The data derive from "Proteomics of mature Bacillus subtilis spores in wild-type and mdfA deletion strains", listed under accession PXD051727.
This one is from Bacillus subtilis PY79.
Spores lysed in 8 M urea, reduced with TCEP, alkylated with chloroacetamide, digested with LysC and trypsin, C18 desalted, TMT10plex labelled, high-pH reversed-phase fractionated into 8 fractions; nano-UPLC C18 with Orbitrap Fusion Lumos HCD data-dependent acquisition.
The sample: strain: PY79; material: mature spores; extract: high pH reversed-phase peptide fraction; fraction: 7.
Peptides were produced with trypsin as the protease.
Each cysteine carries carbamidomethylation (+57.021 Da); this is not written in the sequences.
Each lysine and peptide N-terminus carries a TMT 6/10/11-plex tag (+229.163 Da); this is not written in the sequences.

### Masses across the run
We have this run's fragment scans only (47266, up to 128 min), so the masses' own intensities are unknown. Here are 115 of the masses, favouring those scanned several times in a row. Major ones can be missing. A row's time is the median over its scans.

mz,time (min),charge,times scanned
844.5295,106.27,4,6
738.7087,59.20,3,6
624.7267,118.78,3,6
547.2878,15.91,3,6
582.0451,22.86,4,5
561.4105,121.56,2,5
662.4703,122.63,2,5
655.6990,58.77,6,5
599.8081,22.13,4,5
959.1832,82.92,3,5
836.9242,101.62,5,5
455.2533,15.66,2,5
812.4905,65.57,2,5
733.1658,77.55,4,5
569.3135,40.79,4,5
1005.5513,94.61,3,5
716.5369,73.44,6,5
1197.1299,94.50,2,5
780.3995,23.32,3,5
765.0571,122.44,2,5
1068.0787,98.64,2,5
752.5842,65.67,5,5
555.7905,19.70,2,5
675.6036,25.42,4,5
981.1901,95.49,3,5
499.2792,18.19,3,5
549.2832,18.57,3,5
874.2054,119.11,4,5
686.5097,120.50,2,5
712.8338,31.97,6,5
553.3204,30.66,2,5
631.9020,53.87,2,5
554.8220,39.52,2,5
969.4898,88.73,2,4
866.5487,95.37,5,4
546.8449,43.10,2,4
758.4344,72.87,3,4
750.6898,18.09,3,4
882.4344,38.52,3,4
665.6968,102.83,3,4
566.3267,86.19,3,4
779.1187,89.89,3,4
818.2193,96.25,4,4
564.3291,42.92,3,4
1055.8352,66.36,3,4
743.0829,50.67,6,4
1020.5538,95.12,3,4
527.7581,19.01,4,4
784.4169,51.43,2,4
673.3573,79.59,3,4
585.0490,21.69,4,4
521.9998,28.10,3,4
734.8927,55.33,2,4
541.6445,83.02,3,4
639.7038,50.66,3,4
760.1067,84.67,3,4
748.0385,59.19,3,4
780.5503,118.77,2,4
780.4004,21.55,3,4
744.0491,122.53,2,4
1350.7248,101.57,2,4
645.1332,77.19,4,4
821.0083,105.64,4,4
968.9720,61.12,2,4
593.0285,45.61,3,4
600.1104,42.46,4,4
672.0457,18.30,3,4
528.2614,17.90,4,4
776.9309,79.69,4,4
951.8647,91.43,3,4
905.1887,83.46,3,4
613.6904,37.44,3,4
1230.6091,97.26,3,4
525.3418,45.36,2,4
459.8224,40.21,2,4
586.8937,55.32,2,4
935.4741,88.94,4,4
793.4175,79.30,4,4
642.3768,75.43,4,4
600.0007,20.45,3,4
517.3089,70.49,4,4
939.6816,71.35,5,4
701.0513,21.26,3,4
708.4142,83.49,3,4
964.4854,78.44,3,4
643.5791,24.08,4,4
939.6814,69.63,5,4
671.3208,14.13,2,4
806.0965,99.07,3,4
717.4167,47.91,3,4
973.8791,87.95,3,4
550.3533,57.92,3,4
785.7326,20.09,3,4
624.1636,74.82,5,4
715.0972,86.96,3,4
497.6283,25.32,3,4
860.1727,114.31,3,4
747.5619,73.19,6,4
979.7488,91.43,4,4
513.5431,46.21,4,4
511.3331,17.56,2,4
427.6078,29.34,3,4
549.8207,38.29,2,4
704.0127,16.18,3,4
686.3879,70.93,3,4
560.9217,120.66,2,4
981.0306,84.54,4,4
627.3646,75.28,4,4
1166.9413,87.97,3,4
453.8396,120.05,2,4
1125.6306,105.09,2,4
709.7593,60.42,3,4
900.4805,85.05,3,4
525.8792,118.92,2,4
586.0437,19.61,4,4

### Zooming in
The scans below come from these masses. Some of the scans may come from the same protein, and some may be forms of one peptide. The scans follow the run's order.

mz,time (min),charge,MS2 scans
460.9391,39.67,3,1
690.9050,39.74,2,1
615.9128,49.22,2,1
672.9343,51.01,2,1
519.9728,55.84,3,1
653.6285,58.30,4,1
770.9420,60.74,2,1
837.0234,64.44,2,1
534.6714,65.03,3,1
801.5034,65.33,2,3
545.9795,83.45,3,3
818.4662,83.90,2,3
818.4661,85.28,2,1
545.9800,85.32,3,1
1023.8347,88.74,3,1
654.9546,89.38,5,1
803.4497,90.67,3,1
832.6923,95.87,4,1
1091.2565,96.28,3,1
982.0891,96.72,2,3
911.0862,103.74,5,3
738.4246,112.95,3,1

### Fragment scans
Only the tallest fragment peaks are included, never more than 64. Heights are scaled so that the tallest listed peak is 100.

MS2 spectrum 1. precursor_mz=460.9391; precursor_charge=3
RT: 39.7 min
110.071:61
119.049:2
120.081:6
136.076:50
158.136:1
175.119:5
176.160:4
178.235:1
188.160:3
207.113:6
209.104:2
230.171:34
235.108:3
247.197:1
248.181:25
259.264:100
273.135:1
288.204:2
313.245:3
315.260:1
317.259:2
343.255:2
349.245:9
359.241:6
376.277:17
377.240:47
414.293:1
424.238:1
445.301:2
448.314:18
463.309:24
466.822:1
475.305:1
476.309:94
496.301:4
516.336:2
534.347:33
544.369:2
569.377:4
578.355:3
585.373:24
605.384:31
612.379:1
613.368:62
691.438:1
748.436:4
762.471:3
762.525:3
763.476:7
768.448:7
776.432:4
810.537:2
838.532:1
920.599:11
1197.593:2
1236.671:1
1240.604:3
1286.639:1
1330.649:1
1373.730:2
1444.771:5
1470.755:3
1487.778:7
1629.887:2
Likeliest peptide: FVHYAASK 99%
From: Glucose 1-dehydrogenase (gdh, P12310)
Ions assigned: {"Imm-H": 110.071, "Imm-F": 120.081, "Imm-Y": 136.076, "int(YA-CO)": 207.113, "tag ion": 230.171, "int(YA)": 235.108, "a1": 349.245, "y1": 376.277, "b1": 377.240, "b5^2+": 424.238, "y2-H2O": 445.301, "a2": 448.314, "y2": 463.309, "b2": 476.309, "y3-H2O": 516.336, "y3": 534.347, "a3": 585.373, "y4": 605.384, "b3": 613.368, "a4": 748.436, "y5": 768.448, "b4": 776.432}

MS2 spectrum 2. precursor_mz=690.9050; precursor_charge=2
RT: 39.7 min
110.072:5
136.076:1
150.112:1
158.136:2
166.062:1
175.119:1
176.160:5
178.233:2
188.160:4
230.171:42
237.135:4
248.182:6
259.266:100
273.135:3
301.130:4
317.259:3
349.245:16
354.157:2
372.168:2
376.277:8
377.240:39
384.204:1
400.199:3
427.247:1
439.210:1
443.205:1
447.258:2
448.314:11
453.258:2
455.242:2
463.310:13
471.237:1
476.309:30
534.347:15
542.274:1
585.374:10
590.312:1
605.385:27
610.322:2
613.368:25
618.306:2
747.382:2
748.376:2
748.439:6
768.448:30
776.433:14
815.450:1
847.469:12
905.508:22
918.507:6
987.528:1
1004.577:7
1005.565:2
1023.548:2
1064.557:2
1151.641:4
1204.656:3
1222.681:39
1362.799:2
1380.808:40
The same neutral mass as scan 1, in a different charge state and at about the same time. Recurring here: that scan's b2, b3, b4, y1, y2, y3, y4 and y5.
Likeliest peptide: FVHYAASK 99%
From: Glucose 1-dehydrogenase (gdh, P12310)
Ions assigned: {"Imm-H": 110.072, "Imm-Y": 136.076, "tag ion": 230.171, "int(VH)": 237.135, "int(HY-CO)": 273.135, "int(HY)": 301.130, "a1": 349.245, "int(HYA)": 372.168, "y1": 376.277, "b1": 377.240, "int(VHY)": 400.199, "int(HYAA)": 443.205, "a2": 448.314, "y6^2+": 453.258, "y2": 463.310, "int(VHYA)": 471.237, "b2": 476.309, "y3": 534.347, "a3": 585.374, "y4": 605.385, "b3": 613.368, "a4": 748.439, "y5": 768.448, "b4": 776.433, "b5": 847.469, "y6": 905.508, "b6": 918.507, "b7-H2O": 987.528, "y7": 1004.577, "parent": 1380.808}

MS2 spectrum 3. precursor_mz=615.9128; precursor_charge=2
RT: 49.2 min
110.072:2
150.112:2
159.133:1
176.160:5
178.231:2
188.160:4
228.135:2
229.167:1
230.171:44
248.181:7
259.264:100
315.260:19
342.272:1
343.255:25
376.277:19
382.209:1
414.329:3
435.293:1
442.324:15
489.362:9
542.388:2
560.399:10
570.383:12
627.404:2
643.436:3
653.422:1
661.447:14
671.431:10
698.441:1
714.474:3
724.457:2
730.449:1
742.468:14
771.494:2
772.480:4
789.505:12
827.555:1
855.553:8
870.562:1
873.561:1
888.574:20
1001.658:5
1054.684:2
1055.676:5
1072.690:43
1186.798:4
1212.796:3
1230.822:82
Likeliest peptide: IVQTAIK 99%
From: Glucose 1-dehydrogenase (gdh, P12310)
Ions assigned: {"tag ion": 230.171, "a1": 315.260, "b1": 343.255, "y1": 376.277, "a2": 414.329, "b2": 442.324, "y2": 489.362, "a3": 542.388, "y3": 560.399, "b3": 570.383, "y4-H2O": 643.436, "b4-H2O": 653.422, "y4": 661.447, "b4": 671.431, "a5": 714.474, "b5-H2O": 724.457, "b5": 742.468, "y5-H2O": 771.494, "y5-NH3": 772.480, "y5": 789.505, "a6": 827.555, "b6": 855.553, "y6-H2O": 870.562, "y6": 888.574, "parent": 1230.822}

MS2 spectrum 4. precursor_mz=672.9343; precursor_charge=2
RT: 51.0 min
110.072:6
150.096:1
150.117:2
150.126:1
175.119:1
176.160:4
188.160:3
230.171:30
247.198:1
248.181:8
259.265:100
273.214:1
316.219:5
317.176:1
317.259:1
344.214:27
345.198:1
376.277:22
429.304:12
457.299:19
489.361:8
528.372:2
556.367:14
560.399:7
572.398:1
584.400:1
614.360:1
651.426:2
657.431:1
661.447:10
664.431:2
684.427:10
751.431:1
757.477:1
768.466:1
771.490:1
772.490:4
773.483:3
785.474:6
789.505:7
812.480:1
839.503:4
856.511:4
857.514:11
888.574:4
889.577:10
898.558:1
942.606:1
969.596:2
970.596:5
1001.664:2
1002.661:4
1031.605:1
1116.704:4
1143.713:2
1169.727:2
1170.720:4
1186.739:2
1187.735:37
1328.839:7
Against scan 3, the neutral mass is about 114.04 Da heavier. The peaks in common include that scan's y1, y2, y3, y4, y5 and y6. Moved by the same mass: that scan's b1 to 457.299 (b2 here), b2 to 556.367 (b3 here), b3 to 684.427 (b4 here), b4 to 785.474 (b5 here), b5 to 856.511 (b6 here).
Likeliest peptide: NIVQTAIK 99%
From: Glucose 1-dehydrogenase (gdh, P12310)
Ions assigned: {"tag ion": 230.171, "a1": 316.219, "b1": 344.214, "y1": 376.277, "a2": 429.304, "b2": 457.299, "y2": 489.361, "a3": 528.372, "b3": 556.367, "y3": 560.399, "y4": 661.447, "b4": 684.427, "a5": 757.477, "y5-H2O": 771.490, "b5": 785.474, "y5": 789.505, "b6": 856.511, "y6": 888.574, "b7": 969.596, "y7": 1001.664}

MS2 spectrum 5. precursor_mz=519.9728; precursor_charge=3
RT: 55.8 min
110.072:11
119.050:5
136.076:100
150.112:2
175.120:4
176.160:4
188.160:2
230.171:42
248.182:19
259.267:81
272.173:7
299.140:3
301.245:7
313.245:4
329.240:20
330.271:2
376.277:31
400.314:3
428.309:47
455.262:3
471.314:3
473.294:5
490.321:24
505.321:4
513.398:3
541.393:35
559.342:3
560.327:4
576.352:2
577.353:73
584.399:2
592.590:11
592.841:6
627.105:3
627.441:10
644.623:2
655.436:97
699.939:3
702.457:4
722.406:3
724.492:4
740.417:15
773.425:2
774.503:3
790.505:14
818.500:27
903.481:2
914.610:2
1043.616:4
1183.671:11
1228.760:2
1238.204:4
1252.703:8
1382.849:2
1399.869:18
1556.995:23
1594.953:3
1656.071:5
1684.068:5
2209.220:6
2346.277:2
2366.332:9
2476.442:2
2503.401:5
Likeliest peptide: VVINYYSNK 99%
From: Glucose 1-dehydrogenase (gdh, P12310)
Ions assigned: {"Imm-Y": 136.076, "tag ion": 230.171, "a1": 301.245, "b1": 329.240, "y1": 376.277, "a2": 400.314, "b2": 428.309, "y2-NH3": 473.294, "y2": 490.321, "a3": 513.398, "b3": 541.393, "y3-H2O": 559.342, "y3-NH3": 560.327, "y3": 577.353, "a4": 627.441, "b4": 655.436, "y4-H2O": 722.406, "y4": 740.417, "a5": 790.505, "b5": 818.500, "y5": 903.481}

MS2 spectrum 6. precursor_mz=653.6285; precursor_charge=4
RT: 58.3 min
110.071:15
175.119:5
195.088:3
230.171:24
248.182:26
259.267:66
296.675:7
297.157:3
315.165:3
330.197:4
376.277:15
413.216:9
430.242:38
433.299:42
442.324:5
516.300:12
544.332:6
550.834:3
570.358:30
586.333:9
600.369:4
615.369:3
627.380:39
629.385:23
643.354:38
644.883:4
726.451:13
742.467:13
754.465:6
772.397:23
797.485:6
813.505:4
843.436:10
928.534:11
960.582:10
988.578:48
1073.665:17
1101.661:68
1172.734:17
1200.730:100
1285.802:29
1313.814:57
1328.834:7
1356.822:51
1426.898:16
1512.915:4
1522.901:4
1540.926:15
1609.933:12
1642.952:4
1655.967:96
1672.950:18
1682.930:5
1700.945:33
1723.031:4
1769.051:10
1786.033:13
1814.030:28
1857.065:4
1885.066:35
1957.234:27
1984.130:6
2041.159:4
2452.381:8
Likeliest peptide: SAQLLADKAPSCLAVGHGK as its M+1 isotope 99%
From: Uncharacterized protein YobT (yobT, O34910)
Ions assigned: {"Imm-H": 110.071, "tag ion": 230.171, "y1": 376.277, "y2": 433.299, "b3": 516.300, "int(ADK)": 544.332, "y3": 570.358, "int(ADKA)": 615.369, "y4": 627.380, "b4": 629.385, "y5": 726.451, "b5": 742.467, "y6": 797.485, "b6": 813.505, "b7": 928.534, "b8": 1285.802, "a9": 1328.834, "b9": 1356.822, "a11": 1512.915, "b11-H2O": 1522.901, "b11": 1540.926, "a12": 1672.950, "b12-H2O": 1682.930, "b12": 1700.945, "a13": 1786.033, "b13": 1814.030, "a14": 1857.065, "b14": 1885.066, "b15": 1984.130, "b16": 2041.159}

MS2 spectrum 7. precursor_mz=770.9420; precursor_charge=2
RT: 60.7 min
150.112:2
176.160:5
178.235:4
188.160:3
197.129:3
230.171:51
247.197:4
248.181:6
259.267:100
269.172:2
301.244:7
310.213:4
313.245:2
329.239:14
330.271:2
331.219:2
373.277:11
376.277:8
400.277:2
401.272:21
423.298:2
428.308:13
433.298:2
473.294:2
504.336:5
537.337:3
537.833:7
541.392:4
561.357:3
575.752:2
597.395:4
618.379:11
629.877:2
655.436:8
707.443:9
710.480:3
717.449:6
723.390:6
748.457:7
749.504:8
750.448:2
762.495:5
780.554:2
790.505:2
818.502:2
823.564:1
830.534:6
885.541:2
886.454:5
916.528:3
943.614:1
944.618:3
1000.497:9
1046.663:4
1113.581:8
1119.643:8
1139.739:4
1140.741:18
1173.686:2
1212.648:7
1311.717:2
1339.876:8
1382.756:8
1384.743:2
Relative to scan 5, this peptide measures about 17.03 Da lighter. Shared peaks include scan 5's b1, b2, b3, b4, b5 and y1. Shifted by that mass: that scan's y2 to 473.294, y4 to 723.390, y5 to 886.454.
Likeliest peptide: VVINYYSN[Ammonia-loss]K 75%
From: Glucose 1-dehydrogenase (gdh, P12310), if the peptide is right
Ions assigned: {"tag ion": 230.171, "a1": 301.244, "b1": 329.239, "y1": 376.277, "b2": 428.308, "y2": 473.294, "b3": 541.392, "b4": 655.436, "y4": 723.390, "a5": 790.505, "b5": 818.502, "y5": 886.454, "y6": 1000.497, "y7": 1113.581, "y8": 1212.648}

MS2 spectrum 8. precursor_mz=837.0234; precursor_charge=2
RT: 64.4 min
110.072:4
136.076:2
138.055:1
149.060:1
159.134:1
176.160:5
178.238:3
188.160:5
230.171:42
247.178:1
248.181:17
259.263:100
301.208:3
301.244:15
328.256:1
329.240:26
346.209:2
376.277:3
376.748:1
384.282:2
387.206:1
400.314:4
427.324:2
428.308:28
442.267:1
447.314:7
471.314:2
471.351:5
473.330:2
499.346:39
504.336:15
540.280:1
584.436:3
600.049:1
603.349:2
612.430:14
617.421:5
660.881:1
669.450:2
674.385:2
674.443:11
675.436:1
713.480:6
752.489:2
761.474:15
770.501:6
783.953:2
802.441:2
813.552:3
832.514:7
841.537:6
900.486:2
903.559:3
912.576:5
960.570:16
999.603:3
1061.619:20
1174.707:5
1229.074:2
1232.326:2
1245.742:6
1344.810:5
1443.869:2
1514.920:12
Likeliest peptide: VVAITGAASGLGKA 99%
From: Glucose 1-dehydrogenase (gdh, P12310)
Ions assigned: {"tag ion": 230.171, "a1": 301.244, "b1": 329.240, "a2": 400.314, "b2": 428.308, "y2": 447.314, "a3": 471.351, "b3": 499.346, "y3": 504.336, "a4": 584.436, "b4": 612.430, "y4": 617.421, "y5": 674.443, "b5": 713.480, "b6-H2O": 752.489, "y6": 761.474, "b6": 770.501, "y7": 832.514, "b7": 841.537, "b8": 912.576, "y9": 960.570, "b9": 999.603, "y10": 1061.619, "y11": 1174.707, "y12": 1245.742, "y13": 1344.810}

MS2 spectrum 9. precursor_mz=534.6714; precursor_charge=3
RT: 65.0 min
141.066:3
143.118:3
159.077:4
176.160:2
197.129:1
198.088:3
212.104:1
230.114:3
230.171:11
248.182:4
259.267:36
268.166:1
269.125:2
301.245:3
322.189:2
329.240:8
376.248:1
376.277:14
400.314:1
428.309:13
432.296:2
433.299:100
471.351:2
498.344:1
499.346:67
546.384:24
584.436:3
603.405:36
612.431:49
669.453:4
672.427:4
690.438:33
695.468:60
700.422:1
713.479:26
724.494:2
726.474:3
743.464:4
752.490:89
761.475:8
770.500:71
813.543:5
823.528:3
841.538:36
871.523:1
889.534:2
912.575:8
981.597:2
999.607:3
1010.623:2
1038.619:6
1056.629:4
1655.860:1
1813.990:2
Relative to scan 8, this peptide measures about 71.04 Da lighter. Recurring here: that scan's b2, b3, b4, b5, b6, b7, b8 and b9. Shifted by that mass: that scan's y2 to 376.277 (y1 here), y3 to 433.299 (y2 here), y4 to 546.384 (y3 here), y5 to 603.405 (y4 here), y6 to 690.438 (y5 here).
Likeliest peptide: VVAITGAASGLGK 99%
From: Glucose 1-dehydrogenase (gdh, P12310)
Ions assigned: {"int(TG-H2O)": 141.066, "int(TG)": 159.077, "int(TGA-H2O)": 212.104, "int(TGA)": 230.114, "tag ion": 230.171, "a1": 301.245, "b1": 329.240, "y1": 376.277, "a2": 400.314, "b2": 428.309, "y2": 433.299, "a3": 471.351, "b3": 499.346, "y3": 546.384, "a4": 584.436, "y4": 603.405, "b4": 612.431, "y5-H2O": 672.427, "y5": 690.438, "b5-H2O": 695.468, "b5": 713.479, "y6-H2O": 743.464, "b6-H2O": 752.490, "y6": 761.475, "b6": 770.500, "a7": 813.543, "b7-H2O": 823.528, "b7": 841.538, "y8-H2O": 871.523, "y8": 889.534, "b8": 912.575, "b9-H2O": 981.597, "b9": 999.607, "b10-H2O": 1038.619, "b10": 1056.629}

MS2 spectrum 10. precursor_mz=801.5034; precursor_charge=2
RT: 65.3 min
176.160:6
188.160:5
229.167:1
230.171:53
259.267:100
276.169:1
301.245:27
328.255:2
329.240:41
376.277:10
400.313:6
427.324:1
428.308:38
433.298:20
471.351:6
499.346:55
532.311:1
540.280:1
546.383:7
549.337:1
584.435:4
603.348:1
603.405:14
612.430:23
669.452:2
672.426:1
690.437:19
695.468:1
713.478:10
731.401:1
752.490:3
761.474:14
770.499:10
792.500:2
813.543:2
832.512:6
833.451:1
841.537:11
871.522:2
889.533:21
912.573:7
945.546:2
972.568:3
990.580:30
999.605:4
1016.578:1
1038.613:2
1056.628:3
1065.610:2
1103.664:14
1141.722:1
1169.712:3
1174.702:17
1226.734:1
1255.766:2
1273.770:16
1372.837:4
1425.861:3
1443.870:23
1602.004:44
The same neutral mass as scan 9, in a different charge state and at about the same time. Recurring here: that scan's b10, y1, y2, y3, y4, y5, y6 and y8.
Likeliest peptide: VVAITGAASGLGK 99%
From: Glucose 1-dehydrogenase (gdh, P12310)
Ions assigned: {"tag ion": 230.171, "a1": 301.245, "b1": 329.240, "y1": 376.277, "a2": 400.313, "b2": 428.308, "y2": 433.298, "a3": 471.351, "b3": 499.346, "y3": 546.383, "a4": 584.435, "y4": 603.405, "b4": 612.430, "y5-H2O": 672.426, "y5": 690.437, "b5-H2O": 695.468, "b5": 713.478, "b6-H2O": 752.490, "y6": 761.474, "b6": 770.499, "parent-H2O^2+": 792.500, "a7": 813.543, "y7": 832.512, "b7": 841.537, "y8-H2O": 871.522, "y8": 889.533, "b8": 912.573, "y9-H2O": 972.568, "y9": 990.580, "b9": 999.605, "b10-H2O": 1038.613, "b10": 1056.628, "y10": 1103.664, "a11": 1141.722, "b11": 1169.712, "y11": 1174.702, "b12": 1226.734, "y12-H2O": 1255.766, "y12": 1273.770, "parent": 1602.004}

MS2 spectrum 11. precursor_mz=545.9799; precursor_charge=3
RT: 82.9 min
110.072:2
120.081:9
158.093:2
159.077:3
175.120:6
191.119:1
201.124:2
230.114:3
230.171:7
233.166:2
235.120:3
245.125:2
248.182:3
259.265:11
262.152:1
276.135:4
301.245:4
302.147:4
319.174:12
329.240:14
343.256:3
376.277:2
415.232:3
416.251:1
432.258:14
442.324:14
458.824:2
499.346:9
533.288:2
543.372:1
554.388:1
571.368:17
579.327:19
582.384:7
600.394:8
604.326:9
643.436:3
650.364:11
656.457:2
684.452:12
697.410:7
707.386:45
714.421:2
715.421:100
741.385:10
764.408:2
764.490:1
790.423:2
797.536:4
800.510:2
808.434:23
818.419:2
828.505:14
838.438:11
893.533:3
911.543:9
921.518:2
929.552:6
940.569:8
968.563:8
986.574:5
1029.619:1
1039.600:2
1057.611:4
Likeliest peptide: VIGTN[Deamidated]LTGAFLGSR 99%
From: Glucose 1-dehydrogenase (gdh, P12310)
Ions assigned: {"Imm-F": 120.081, "y1-NH3": 158.093, "int(GT)": 159.077, "y1": 175.120, "int(TGA)": 230.114, "tag ion": 230.171, "y2-NH3": 245.125, "y2": 262.152, "int(GAF)": 276.135, "a1": 301.245, "y3-NH3": 302.147, "y3": 319.174, "b1": 329.240, "y4-NH3": 415.232, "y4": 432.258, "b2": 442.324, "b3": 499.346, "y5": 579.327, "b4-H2O": 582.384, "b4": 600.394, "y6": 650.364, "b5-H2O": 697.410, "y7": 707.386, "b5": 715.421, "y8-H2O": 790.423, "a6": 800.510, "y8": 808.434, "b6": 828.505, "b7-H2O": 911.543, "y9": 921.518, "b7": 929.552, "b8-H2O": 968.563, "b8": 986.574, "a9": 1029.619, "b9-H2O": 1039.600, "b9": 1057.611}

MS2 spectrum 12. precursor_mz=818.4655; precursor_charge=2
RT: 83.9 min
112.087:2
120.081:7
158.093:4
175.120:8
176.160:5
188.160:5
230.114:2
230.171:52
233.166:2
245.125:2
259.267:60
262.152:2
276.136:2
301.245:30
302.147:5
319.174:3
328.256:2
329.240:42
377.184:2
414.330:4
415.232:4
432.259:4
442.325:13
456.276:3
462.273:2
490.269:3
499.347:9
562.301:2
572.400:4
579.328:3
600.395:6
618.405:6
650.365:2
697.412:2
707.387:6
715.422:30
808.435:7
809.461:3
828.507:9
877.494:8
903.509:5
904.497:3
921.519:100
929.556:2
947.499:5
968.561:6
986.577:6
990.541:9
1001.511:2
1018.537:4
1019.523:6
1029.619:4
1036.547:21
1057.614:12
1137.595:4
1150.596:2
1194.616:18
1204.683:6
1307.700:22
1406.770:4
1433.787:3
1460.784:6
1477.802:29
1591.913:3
The same neutral mass as scan 11, at another charge. The peaks in common include that scan's y2, y3, y4, y5, y6, y7, y8 and y9.
Likeliest peptide: VIGTN[Deamidated]LTGAFLGSR 99%
From: Glucose 1-dehydrogenase (gdh, P12310)
Ions assigned: {"Imm-R-NH3": 112.087, "Imm-F": 120.081, "y1-NH3": 158.093, "y1": 175.120, "int(TGA)": 230.114, "tag ion": 230.171, "y2-NH3": 245.125, "y2": 262.152, "int(GAF)": 276.136, "a1": 301.245, "y3-NH3": 302.147, "y3": 319.174, "b1": 329.240, "int(TGAF)": 377.184, "a2": 414.330, "y4-NH3": 415.232, "y4": 432.259, "b2": 442.325, "b3": 499.347, "y5-NH3": 562.301, "a4": 572.400, "y5": 579.328, "b4": 600.395, "y6": 650.365, "b5-H2O": 697.412, "y7": 707.387, "b5": 715.422, "y8": 808.435, "parent-H2O^2+": 809.461, "b6": 828.507, "y9-H2O": 903.509, "y9-NH3": 904.497, "y9": 921.519, "b7": 929.556, "b8-H2O": 968.561, "b8": 986.577, "y10-H2O": 1018.537, "y10-NH3": 1019.523, "a9": 1029.619, "y10": 1036.547, "b9": 1057.614, "y11": 1137.595, "y12": 1194.616, "b10": 1204.683, "y13": 1307.700}

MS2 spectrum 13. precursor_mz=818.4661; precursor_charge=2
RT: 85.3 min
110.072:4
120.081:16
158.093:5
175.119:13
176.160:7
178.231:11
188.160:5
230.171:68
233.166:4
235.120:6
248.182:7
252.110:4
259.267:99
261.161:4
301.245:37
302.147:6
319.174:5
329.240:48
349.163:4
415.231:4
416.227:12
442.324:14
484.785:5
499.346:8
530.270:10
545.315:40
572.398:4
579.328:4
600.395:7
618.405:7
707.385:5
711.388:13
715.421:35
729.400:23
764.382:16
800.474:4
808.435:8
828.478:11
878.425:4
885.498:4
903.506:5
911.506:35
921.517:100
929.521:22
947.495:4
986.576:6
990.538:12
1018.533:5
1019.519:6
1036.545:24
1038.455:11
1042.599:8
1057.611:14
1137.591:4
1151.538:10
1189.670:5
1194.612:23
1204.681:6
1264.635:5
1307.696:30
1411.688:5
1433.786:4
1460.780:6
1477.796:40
Same neutral mass as scan 11, at another charge, but 2 min later. Recurring here: scan 11's b8, b9, y1, y3, y5, y7, y8 and y9.
Likeliest peptide: VIGTN[Deamidated]LTGAFLGSR 99%
From: Glucose 1-dehydrogenase (gdh, P12310)
Ions assigned: {"Imm-F": 120.081, "y1-NH3": 158.093, "y1": 175.119, "tag ion": 230.171, "int(FL-CO)": 233.166, "int(FL)": 261.161, "a1": 301.245, "y3-NH3": 302.147, "y3": 319.174, "b1": 329.240, "y4-NH3": 415.231, "b2": 442.324, "b3": 499.346, "a4": 572.398, "y5": 579.328, "b4": 600.395, "y7": 707.385, "b5": 715.421, "y8": 808.435, "y9-H2O": 903.506, "y9": 921.517, "b8": 986.576, "y10-H2O": 1018.533, "y10-NH3": 1019.519, "y10": 1036.545, "b9": 1057.611, "y11": 1137.591, "y12": 1194.612, "b10": 1204.681, "y13": 1307.696}

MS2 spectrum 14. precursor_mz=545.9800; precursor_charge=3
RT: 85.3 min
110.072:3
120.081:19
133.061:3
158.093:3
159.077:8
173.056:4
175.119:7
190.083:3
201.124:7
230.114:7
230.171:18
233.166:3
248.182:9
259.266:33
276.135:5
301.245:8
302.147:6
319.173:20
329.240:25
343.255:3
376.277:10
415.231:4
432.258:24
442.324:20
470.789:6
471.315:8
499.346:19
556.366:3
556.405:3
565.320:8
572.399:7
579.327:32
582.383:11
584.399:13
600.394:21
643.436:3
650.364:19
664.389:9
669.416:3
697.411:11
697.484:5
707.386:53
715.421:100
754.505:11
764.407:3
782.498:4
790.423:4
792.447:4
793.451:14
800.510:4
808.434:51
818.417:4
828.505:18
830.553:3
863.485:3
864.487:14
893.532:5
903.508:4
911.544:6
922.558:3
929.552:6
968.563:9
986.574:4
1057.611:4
The same precursor as scan 11, but 2 min later. The peaks in common include scan 11's b9, y1, y3, y4, y5, y6, y7 and y8.
Likeliest peptide: VIGTN[Deamidated]LTGAFLGSR 99%
From: Glucose 1-dehydrogenase (gdh, P12310)
Ions assigned: {"Imm-F": 120.081, "y1-NH3": 158.093, "int(GT)": 159.077, "y1": 175.119, "int(TGA)": 230.114, "tag ion": 230.171, "int(GAF)": 276.135, "a1": 301.245, "y3-NH3": 302.147, "y3": 319.173, "b1": 329.240, "y4-NH3": 415.231, "y4": 432.258, "b2": 442.324, "b3": 499.346, "a4": 572.399, "y5": 579.327, "b4-H2O": 582.383, "b4": 600.394, "y6": 650.364, "b5-H2O": 697.411, "y7": 707.386, "b5": 715.421, "y8-H2O": 790.423, "a6": 800.510, "y8": 808.434, "b6": 828.505, "y9-H2O": 903.508, "b7-H2O": 911.544, "b7": 929.552, "b8-H2O": 968.563, "b8": 986.574, "b9": 1057.611}

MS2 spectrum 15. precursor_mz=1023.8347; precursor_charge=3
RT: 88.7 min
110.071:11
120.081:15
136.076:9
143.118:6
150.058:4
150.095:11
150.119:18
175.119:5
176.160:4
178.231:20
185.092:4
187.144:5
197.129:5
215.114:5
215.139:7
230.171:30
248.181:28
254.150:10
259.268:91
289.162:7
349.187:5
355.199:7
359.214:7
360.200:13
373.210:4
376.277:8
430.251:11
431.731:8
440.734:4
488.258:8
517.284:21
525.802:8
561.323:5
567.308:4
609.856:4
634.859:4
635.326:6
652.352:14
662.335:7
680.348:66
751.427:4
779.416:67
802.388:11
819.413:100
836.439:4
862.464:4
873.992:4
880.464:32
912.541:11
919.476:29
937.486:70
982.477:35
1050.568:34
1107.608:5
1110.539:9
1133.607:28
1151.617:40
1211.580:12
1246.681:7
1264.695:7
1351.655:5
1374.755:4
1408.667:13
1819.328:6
Likeliest peptide: EASYVTGITLFADGGM[Oxidation]TQYPSFQAGRG 99%
From: Glucose 1-dehydrogenase (gdh, P12310)
Ions assigned: {"Imm-F": 120.081, "Imm-Y": 136.076, "int(PS)": 185.092, "int(IT-CO)": 187.144, "int(IT-H2O)": 197.129, "y2-NH3": 215.114, "int(IT)": 215.139, "tag ion": 230.171, "y3": 289.162, "b1": 359.214, "y4": 360.200, "int(TGIT)": 373.210, "b2": 430.251, "y5": 488.258, "b3": 517.284, "y6": 635.326, "a4": 652.352, "b4-H2O": 662.335, "b4": 680.348, "b5": 779.416, "y8-NH3": 802.388, "y8": 819.413, "b6": 880.464, "b7-H2O": 919.476, "b7": 937.486, "y9": 982.477, "b8": 1050.568, "y10": 1110.539, "b9-H2O": 1133.607, "b9": 1151.617, "y11": 1211.580, "b10-H2O": 1246.681, "b10": 1264.695, "y14-CH4SO": 1408.667}

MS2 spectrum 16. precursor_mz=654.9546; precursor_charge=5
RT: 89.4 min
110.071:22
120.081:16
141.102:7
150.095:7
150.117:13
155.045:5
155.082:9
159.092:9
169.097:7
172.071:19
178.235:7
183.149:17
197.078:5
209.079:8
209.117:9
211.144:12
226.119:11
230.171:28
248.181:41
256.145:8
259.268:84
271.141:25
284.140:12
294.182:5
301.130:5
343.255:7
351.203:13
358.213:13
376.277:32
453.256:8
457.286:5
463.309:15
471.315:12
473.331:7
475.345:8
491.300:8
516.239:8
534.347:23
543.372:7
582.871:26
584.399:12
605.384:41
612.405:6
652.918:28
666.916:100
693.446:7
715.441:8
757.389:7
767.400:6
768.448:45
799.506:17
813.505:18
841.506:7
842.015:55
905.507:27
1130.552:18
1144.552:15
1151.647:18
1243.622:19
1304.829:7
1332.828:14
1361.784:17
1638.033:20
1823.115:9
Likeliest peptide: GNVIN[Deamidated]M[Oxidation]SSVHEVIPWPLFVHYAASK 40%; alternatively GN[Deamidated]VINM[Oxidation]SSVHEVIPWPLFVHYAASK 40%; alternatively GNVINM[Oxidation]SSVHEVIPWPLFVHYAASK as its M+1 isotope 5%
Either deamidation, or the instrument picked a heavier isotope.
From: Glucose 1-dehydrogenase (gdh, P12310)
Ions assigned (first sequence): {"Imm-H": 110.071, "Imm-F": 120.081, "Imm-W": 159.092, "tag ion": 230.171, "int(PLF)": 358.213, "y1": 376.277, "y6^2+": 453.256, "int(PLFV)": 457.286, "y2": 463.309, "y3": 534.347, "y4": 605.384, "b12^2+": 757.389, "y5": 768.448, "y6": 905.507, "y8": 1151.647, "y10": 1361.784}

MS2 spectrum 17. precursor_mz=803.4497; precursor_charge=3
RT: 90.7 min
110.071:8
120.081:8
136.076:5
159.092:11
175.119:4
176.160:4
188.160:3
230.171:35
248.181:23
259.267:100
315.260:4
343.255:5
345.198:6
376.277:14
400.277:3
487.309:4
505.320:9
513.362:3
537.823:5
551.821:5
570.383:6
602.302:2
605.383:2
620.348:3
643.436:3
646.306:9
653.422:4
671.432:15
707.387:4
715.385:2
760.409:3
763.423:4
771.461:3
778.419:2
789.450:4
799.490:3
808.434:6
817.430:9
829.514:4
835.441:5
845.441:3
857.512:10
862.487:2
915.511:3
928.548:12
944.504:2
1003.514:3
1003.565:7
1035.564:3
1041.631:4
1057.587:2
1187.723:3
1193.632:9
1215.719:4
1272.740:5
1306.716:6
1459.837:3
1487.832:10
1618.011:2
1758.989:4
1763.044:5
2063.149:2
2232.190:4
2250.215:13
Compared with scan 14, the neutral mass is about 772.41 Da heavier. Shared peaks include scan 14's y1, y7 and y8. Moved by the same mass: scan 14's b5 to 1487.832 (b9 here), b8 to 1758.989 (b12 here).
Likeliest peptide: DWDKVIGTNLTGAFLGSR 99%
From: Glucose 1-dehydrogenase (gdh, P12310)
Ions assigned: {"Imm-F": 120.081, "Imm-W": 159.092, "y1": 175.119, "tag ion": 230.171, "b1": 345.198, "b5^2+": 551.821, "b3": 646.306, "y7": 707.387, "y8": 808.434, "b13^2+": 915.511, "b4": 1003.565, "y10": 1035.564, "a6": 1187.723, "y12": 1193.632, "b6": 1215.719, "b7": 1272.740, "y13": 1306.716, "a9": 1459.837, "b9": 1487.832, "b12": 1758.989, "y15": 1763.044}

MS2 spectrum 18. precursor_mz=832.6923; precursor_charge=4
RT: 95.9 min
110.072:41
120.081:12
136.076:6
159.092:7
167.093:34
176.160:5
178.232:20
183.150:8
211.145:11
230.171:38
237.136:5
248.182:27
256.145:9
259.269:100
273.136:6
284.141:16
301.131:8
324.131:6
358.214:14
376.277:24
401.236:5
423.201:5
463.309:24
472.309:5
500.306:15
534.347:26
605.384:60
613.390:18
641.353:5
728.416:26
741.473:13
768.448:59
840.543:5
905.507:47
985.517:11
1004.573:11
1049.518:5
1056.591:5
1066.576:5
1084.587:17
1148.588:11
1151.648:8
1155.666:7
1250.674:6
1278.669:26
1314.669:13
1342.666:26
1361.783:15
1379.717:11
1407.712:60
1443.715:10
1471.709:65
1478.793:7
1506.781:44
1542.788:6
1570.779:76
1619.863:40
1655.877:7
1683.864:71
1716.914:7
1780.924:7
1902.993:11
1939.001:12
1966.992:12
Compared with scan 1, this peptide measures about 1946.94 Da heavier. Shared peaks include scan 1's y1, y2, y3, y4 and y5.
Likeliest peptide: GNVIN[Deamidated]M[Oxidation]SSVHERIPWPLFVHYAASK 99%
From: a variant or close relative of Glucose 1-dehydrogenase (gdh, P12310)
Ions assigned: {"Imm-H": 110.072, "Imm-F": 120.081, "Imm-Y": 136.076, "Imm-W": 159.092, "int(IP-CO)": 183.150, "int(IP)": 211.145, "tag ion": 230.171, "int(VH)": 237.136, "int(PW-CO)": 256.145, "int(HY-CO)": 273.136, "int(PW)": 284.141, "int(HY)": 301.131, "int(PLF)": 358.214, "y1": 376.277, "b2": 401.236, "y2": 463.309, "a3": 472.309, "b3": 500.306, "y3": 534.347, "y4": 605.384, "b4": 613.390, "b5": 728.416, "y5": 768.448, "y6": 905.507, "b8-CH4SO": 985.517, "y7": 1004.573, "b8": 1049.518, "b9-CH4SO": 1084.587, "b9": 1148.588, "y8": 1151.648, "y10": 1361.783, "a12": 1542.788, "b12": 1570.779, "a13": 1655.877, "b13": 1683.864, "b14": 1780.924, "a15": 1939.001, "b15": 1966.992}

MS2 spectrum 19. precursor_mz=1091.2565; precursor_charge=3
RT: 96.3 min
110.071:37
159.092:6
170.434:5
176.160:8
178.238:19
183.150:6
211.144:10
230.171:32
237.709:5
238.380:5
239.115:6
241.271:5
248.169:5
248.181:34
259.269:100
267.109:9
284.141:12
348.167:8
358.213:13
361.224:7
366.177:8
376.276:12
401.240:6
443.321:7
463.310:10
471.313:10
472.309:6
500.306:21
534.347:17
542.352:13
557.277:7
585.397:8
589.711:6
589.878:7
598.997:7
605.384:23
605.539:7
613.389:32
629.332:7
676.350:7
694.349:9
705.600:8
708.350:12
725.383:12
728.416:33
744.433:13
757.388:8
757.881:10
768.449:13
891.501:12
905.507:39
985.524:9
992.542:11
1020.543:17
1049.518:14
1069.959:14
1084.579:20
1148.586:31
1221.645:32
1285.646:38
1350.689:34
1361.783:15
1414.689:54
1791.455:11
Likeliest peptide: GNVIN[Deamidated]M[Oxidation]SSVHEVIPWPLFVHYAASK as its M+1 isotope 90%
From: Glucose 1-dehydrogenase (gdh, P12310)
Ions assigned: {"Imm-H": 110.071, "Imm-W": 159.092, "int(IP-CO)": 183.150, "int(IP)": 211.144, "tag ion": 230.171, "int(HE-CO)": 239.115, "int(HE)": 267.109, "int(PW)": 284.141, "int(VHE-H2O)": 348.167, "int(PLF)": 358.213, "int(VHE)": 366.177, "y1": 376.276, "b2": 401.240, "y2": 463.310, "a3": 472.309, "b3": 500.306, "y3": 534.347, "a4": 585.397, "y4": 605.384, "b4": 613.389, "b5": 728.416, "b12^2+": 757.388, "y5": 768.449, "y6": 905.507, "b8-CH4SO": 985.524, "b8": 1049.518, "b9": 1148.586, "b10-CH4SO": 1221.645, "b10": 1285.646, "b11-CH4SO": 1350.689, "y10": 1361.783, "b11": 1414.689}

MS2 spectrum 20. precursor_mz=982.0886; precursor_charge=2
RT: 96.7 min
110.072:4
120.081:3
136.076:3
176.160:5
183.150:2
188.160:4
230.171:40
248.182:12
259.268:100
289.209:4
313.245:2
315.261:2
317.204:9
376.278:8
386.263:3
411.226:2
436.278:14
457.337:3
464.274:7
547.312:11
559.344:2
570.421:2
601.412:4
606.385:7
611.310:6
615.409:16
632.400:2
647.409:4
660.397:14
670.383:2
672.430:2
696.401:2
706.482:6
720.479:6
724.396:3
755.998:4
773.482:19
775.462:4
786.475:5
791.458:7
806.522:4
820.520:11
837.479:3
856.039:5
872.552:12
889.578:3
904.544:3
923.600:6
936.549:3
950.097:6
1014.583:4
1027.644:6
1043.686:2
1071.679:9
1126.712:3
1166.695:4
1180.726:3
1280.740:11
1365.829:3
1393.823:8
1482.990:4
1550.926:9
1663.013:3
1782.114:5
Likeliest peptide: SFM[Oxidation]ILVKPLAEAAV 90%
From: Uncharacterized protein YkzC (ykzC, O31720)
Ions assigned: {"Imm-F": 120.081, "tag ion": 230.171, "a1": 289.209, "b1": 317.204, "a2": 436.278, "b2": 464.274, "b3-CH4SO": 547.312, "b3": 611.310, "b7^2+": 647.409, "b4-CH4SO": 660.397, "y7": 670.383, "a4": 696.401, "b4": 724.396, "b5-CH4SO": 773.482, "b5": 837.479, "b6-CH4SO": 872.552, "b6": 936.549, "parent-CH4SO^2+": 950.097, "y8": 1027.644, "y9": 1126.712, "b13-CH4SO": 1782.114}

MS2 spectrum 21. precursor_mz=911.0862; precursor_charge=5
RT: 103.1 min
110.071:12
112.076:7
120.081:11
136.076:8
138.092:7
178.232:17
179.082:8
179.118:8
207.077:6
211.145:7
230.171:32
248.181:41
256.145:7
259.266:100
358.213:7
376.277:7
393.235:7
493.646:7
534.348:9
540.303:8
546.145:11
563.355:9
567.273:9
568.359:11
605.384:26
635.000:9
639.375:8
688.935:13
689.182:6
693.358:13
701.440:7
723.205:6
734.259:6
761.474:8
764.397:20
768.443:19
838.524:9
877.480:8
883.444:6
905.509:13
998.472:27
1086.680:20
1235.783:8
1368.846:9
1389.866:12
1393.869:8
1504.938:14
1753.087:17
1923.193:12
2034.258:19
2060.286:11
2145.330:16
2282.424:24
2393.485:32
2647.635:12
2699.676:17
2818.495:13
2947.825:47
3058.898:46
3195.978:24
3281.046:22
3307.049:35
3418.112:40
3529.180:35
Likeliest peptide: YFVEN[Deamidated]DIKGNVINMSSVHERIPWPLFVHYAASK as its M+2 isotope 90%
From: a variant or close relative of Glucose 1-dehydrogenase (gdh, P12310)
Ions assigned: {"Imm-H": 110.071, "Imm-F": 120.081, "Imm-Y": 136.076, "tag ion": 230.171, "y1": 376.277, "b1": 393.235, "y3": 534.348, "b2": 540.303, "y4": 605.384, "b3": 639.375, "y5": 768.443, "b5": 883.444, "y6": 905.509, "b6": 998.472}

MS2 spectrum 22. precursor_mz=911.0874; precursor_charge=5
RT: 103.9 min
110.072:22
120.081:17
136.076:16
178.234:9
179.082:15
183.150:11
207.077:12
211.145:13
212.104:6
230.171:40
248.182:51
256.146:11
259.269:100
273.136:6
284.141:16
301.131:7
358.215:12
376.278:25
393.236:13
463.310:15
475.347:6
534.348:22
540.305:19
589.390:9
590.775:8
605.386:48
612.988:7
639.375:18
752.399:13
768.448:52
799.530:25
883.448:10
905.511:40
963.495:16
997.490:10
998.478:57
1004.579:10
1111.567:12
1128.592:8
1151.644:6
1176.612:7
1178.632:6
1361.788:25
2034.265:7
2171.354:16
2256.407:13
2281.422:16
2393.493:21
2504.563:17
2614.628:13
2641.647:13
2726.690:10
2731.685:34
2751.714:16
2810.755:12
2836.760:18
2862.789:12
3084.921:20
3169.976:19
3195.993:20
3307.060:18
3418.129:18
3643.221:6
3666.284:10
Likeliest peptide: YFVEN[Deamidated]DIKGNVINMSSVHERIPWPLFVHYAASK as its M+2 isotope 90%
From: a variant or close relative of Glucose 1-dehydrogenase (gdh, P12310)
Ions assigned: {"Imm-H": 110.072, "Imm-F": 120.081, "Imm-Y": 136.076, "tag ion": 230.171, "int(PLF)": 358.215, "y1": 376.278, "b1": 393.236, "y2": 463.310, "y3": 534.348, "b2": 540.305, "y4": 605.386, "b3": 639.375, "y5": 768.448, "b5": 883.448, "y6": 905.511, "b6": 998.478, "y7": 1004.579, "b7": 1111.567, "y8": 1151.644, "y10": 1361.788}

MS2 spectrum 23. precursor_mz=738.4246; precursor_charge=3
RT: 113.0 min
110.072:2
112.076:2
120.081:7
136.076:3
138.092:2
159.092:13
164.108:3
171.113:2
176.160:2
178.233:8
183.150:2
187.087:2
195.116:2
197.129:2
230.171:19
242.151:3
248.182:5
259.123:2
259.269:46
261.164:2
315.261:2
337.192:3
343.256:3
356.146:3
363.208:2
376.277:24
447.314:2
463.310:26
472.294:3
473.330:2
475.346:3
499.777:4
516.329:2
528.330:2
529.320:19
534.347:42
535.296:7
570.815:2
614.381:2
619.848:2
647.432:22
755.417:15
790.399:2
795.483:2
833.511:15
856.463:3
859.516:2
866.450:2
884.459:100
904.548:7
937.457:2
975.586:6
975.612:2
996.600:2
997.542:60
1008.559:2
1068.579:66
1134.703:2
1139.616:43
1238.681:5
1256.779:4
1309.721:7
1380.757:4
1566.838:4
Likeliest peptide: IGEPEEIAAVAAWLASK 99%
From: Glucose 1-dehydrogenase (gdh, P12310)
Ions assigned: {"Imm-W": 159.092, "int(AV)": 171.113, "tag ion": 230.171, "int(AAV)": 242.151, "a1": 315.261, "b1": 343.256, "int(EPE)": 356.146, "y1": 376.277, "y2": 463.310, "b3": 529.320, "y3": 534.347, "y4": 647.432, "b5": 755.417, "y5": 833.511, "a6": 856.463, "b6-H2O": 866.450, "b6": 884.459, "y6": 904.548, "y7": 975.586, "b7": 997.542, "b8": 1068.579, "b9": 1139.616, "b10": 1238.681, "b11": 1309.721, "b12": 1380.757, "b13": 1566.838}

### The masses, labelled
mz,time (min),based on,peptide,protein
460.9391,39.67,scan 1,FVHYAASK,gdh
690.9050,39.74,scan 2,FVHYAASK,gdh
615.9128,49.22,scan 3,IVQTAIK,gdh
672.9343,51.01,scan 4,NIVQTAIK,gdh
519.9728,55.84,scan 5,VVINYYSNK,gdh
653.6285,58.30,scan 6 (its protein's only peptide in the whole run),SAQLLADKAPSCLAVGHGK as its M+1 isotope,yobT (rests on one peptide)
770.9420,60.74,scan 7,VVINYYSN[Ammonia-loss]K (uncertain),"gdh, if the peptide is right"
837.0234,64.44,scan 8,VVAITGAASGLGKA,gdh
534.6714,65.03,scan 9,VVAITGAASGLGK,gdh
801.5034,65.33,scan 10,VVAITGAASGLGK,gdh
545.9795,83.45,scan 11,VIGTN[Deamidated]LTGAFLGSR,gdh
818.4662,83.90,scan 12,VIGTN[Deamidated]LTGAFLGSR,gdh
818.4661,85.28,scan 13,VIGTN[Deamidated]LTGAFLGSR,gdh
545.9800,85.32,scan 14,VIGTN[Deamidated]LTGAFLGSR,gdh
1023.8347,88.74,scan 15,EASYVTGITLFADGGM[Oxidation]TQYPSFQAGRG,gdh
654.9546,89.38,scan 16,GNVIN[Deamidated]M[Oxidation]SSVHEVIPWPLFVHYAASK (uncertain),gdh
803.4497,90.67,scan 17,DWDKVIGTNLTGAFLGSR,gdh
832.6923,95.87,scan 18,GNVIN[Deamidated]M[Oxidation]SSVHERIPWPLFVHYAASK,a variant or close relative of gdh
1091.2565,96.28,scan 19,GNVIN[Deamidated]M[Oxidation]SSVHEVIPWPLFVHYAASK as its M+1 isotope,gdh
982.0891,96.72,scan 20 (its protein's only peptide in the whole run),SFM[Oxidation]ILVKPLAEAAV,ykzC (rests on one peptide)
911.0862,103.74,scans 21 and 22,YFVEN[Deamidated]DIKGNVINMSSVHERIPWPLFVHYAASK as its M+2 isotope,a variant or close relative of gdh
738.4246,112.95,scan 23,IGEPEEIAAVAAWLASK,gdh

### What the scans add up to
- Scans 1, 2, 3, 4, 5, 8, 9, 10, 11, 12, 13, 14, 15, 16, 17, 18, 19, 21, 22 and 23: 13 peptides of Glucose 1-dehydrogenase (gdh, P12310) or of its close relatives. Scan 7 may belong here too.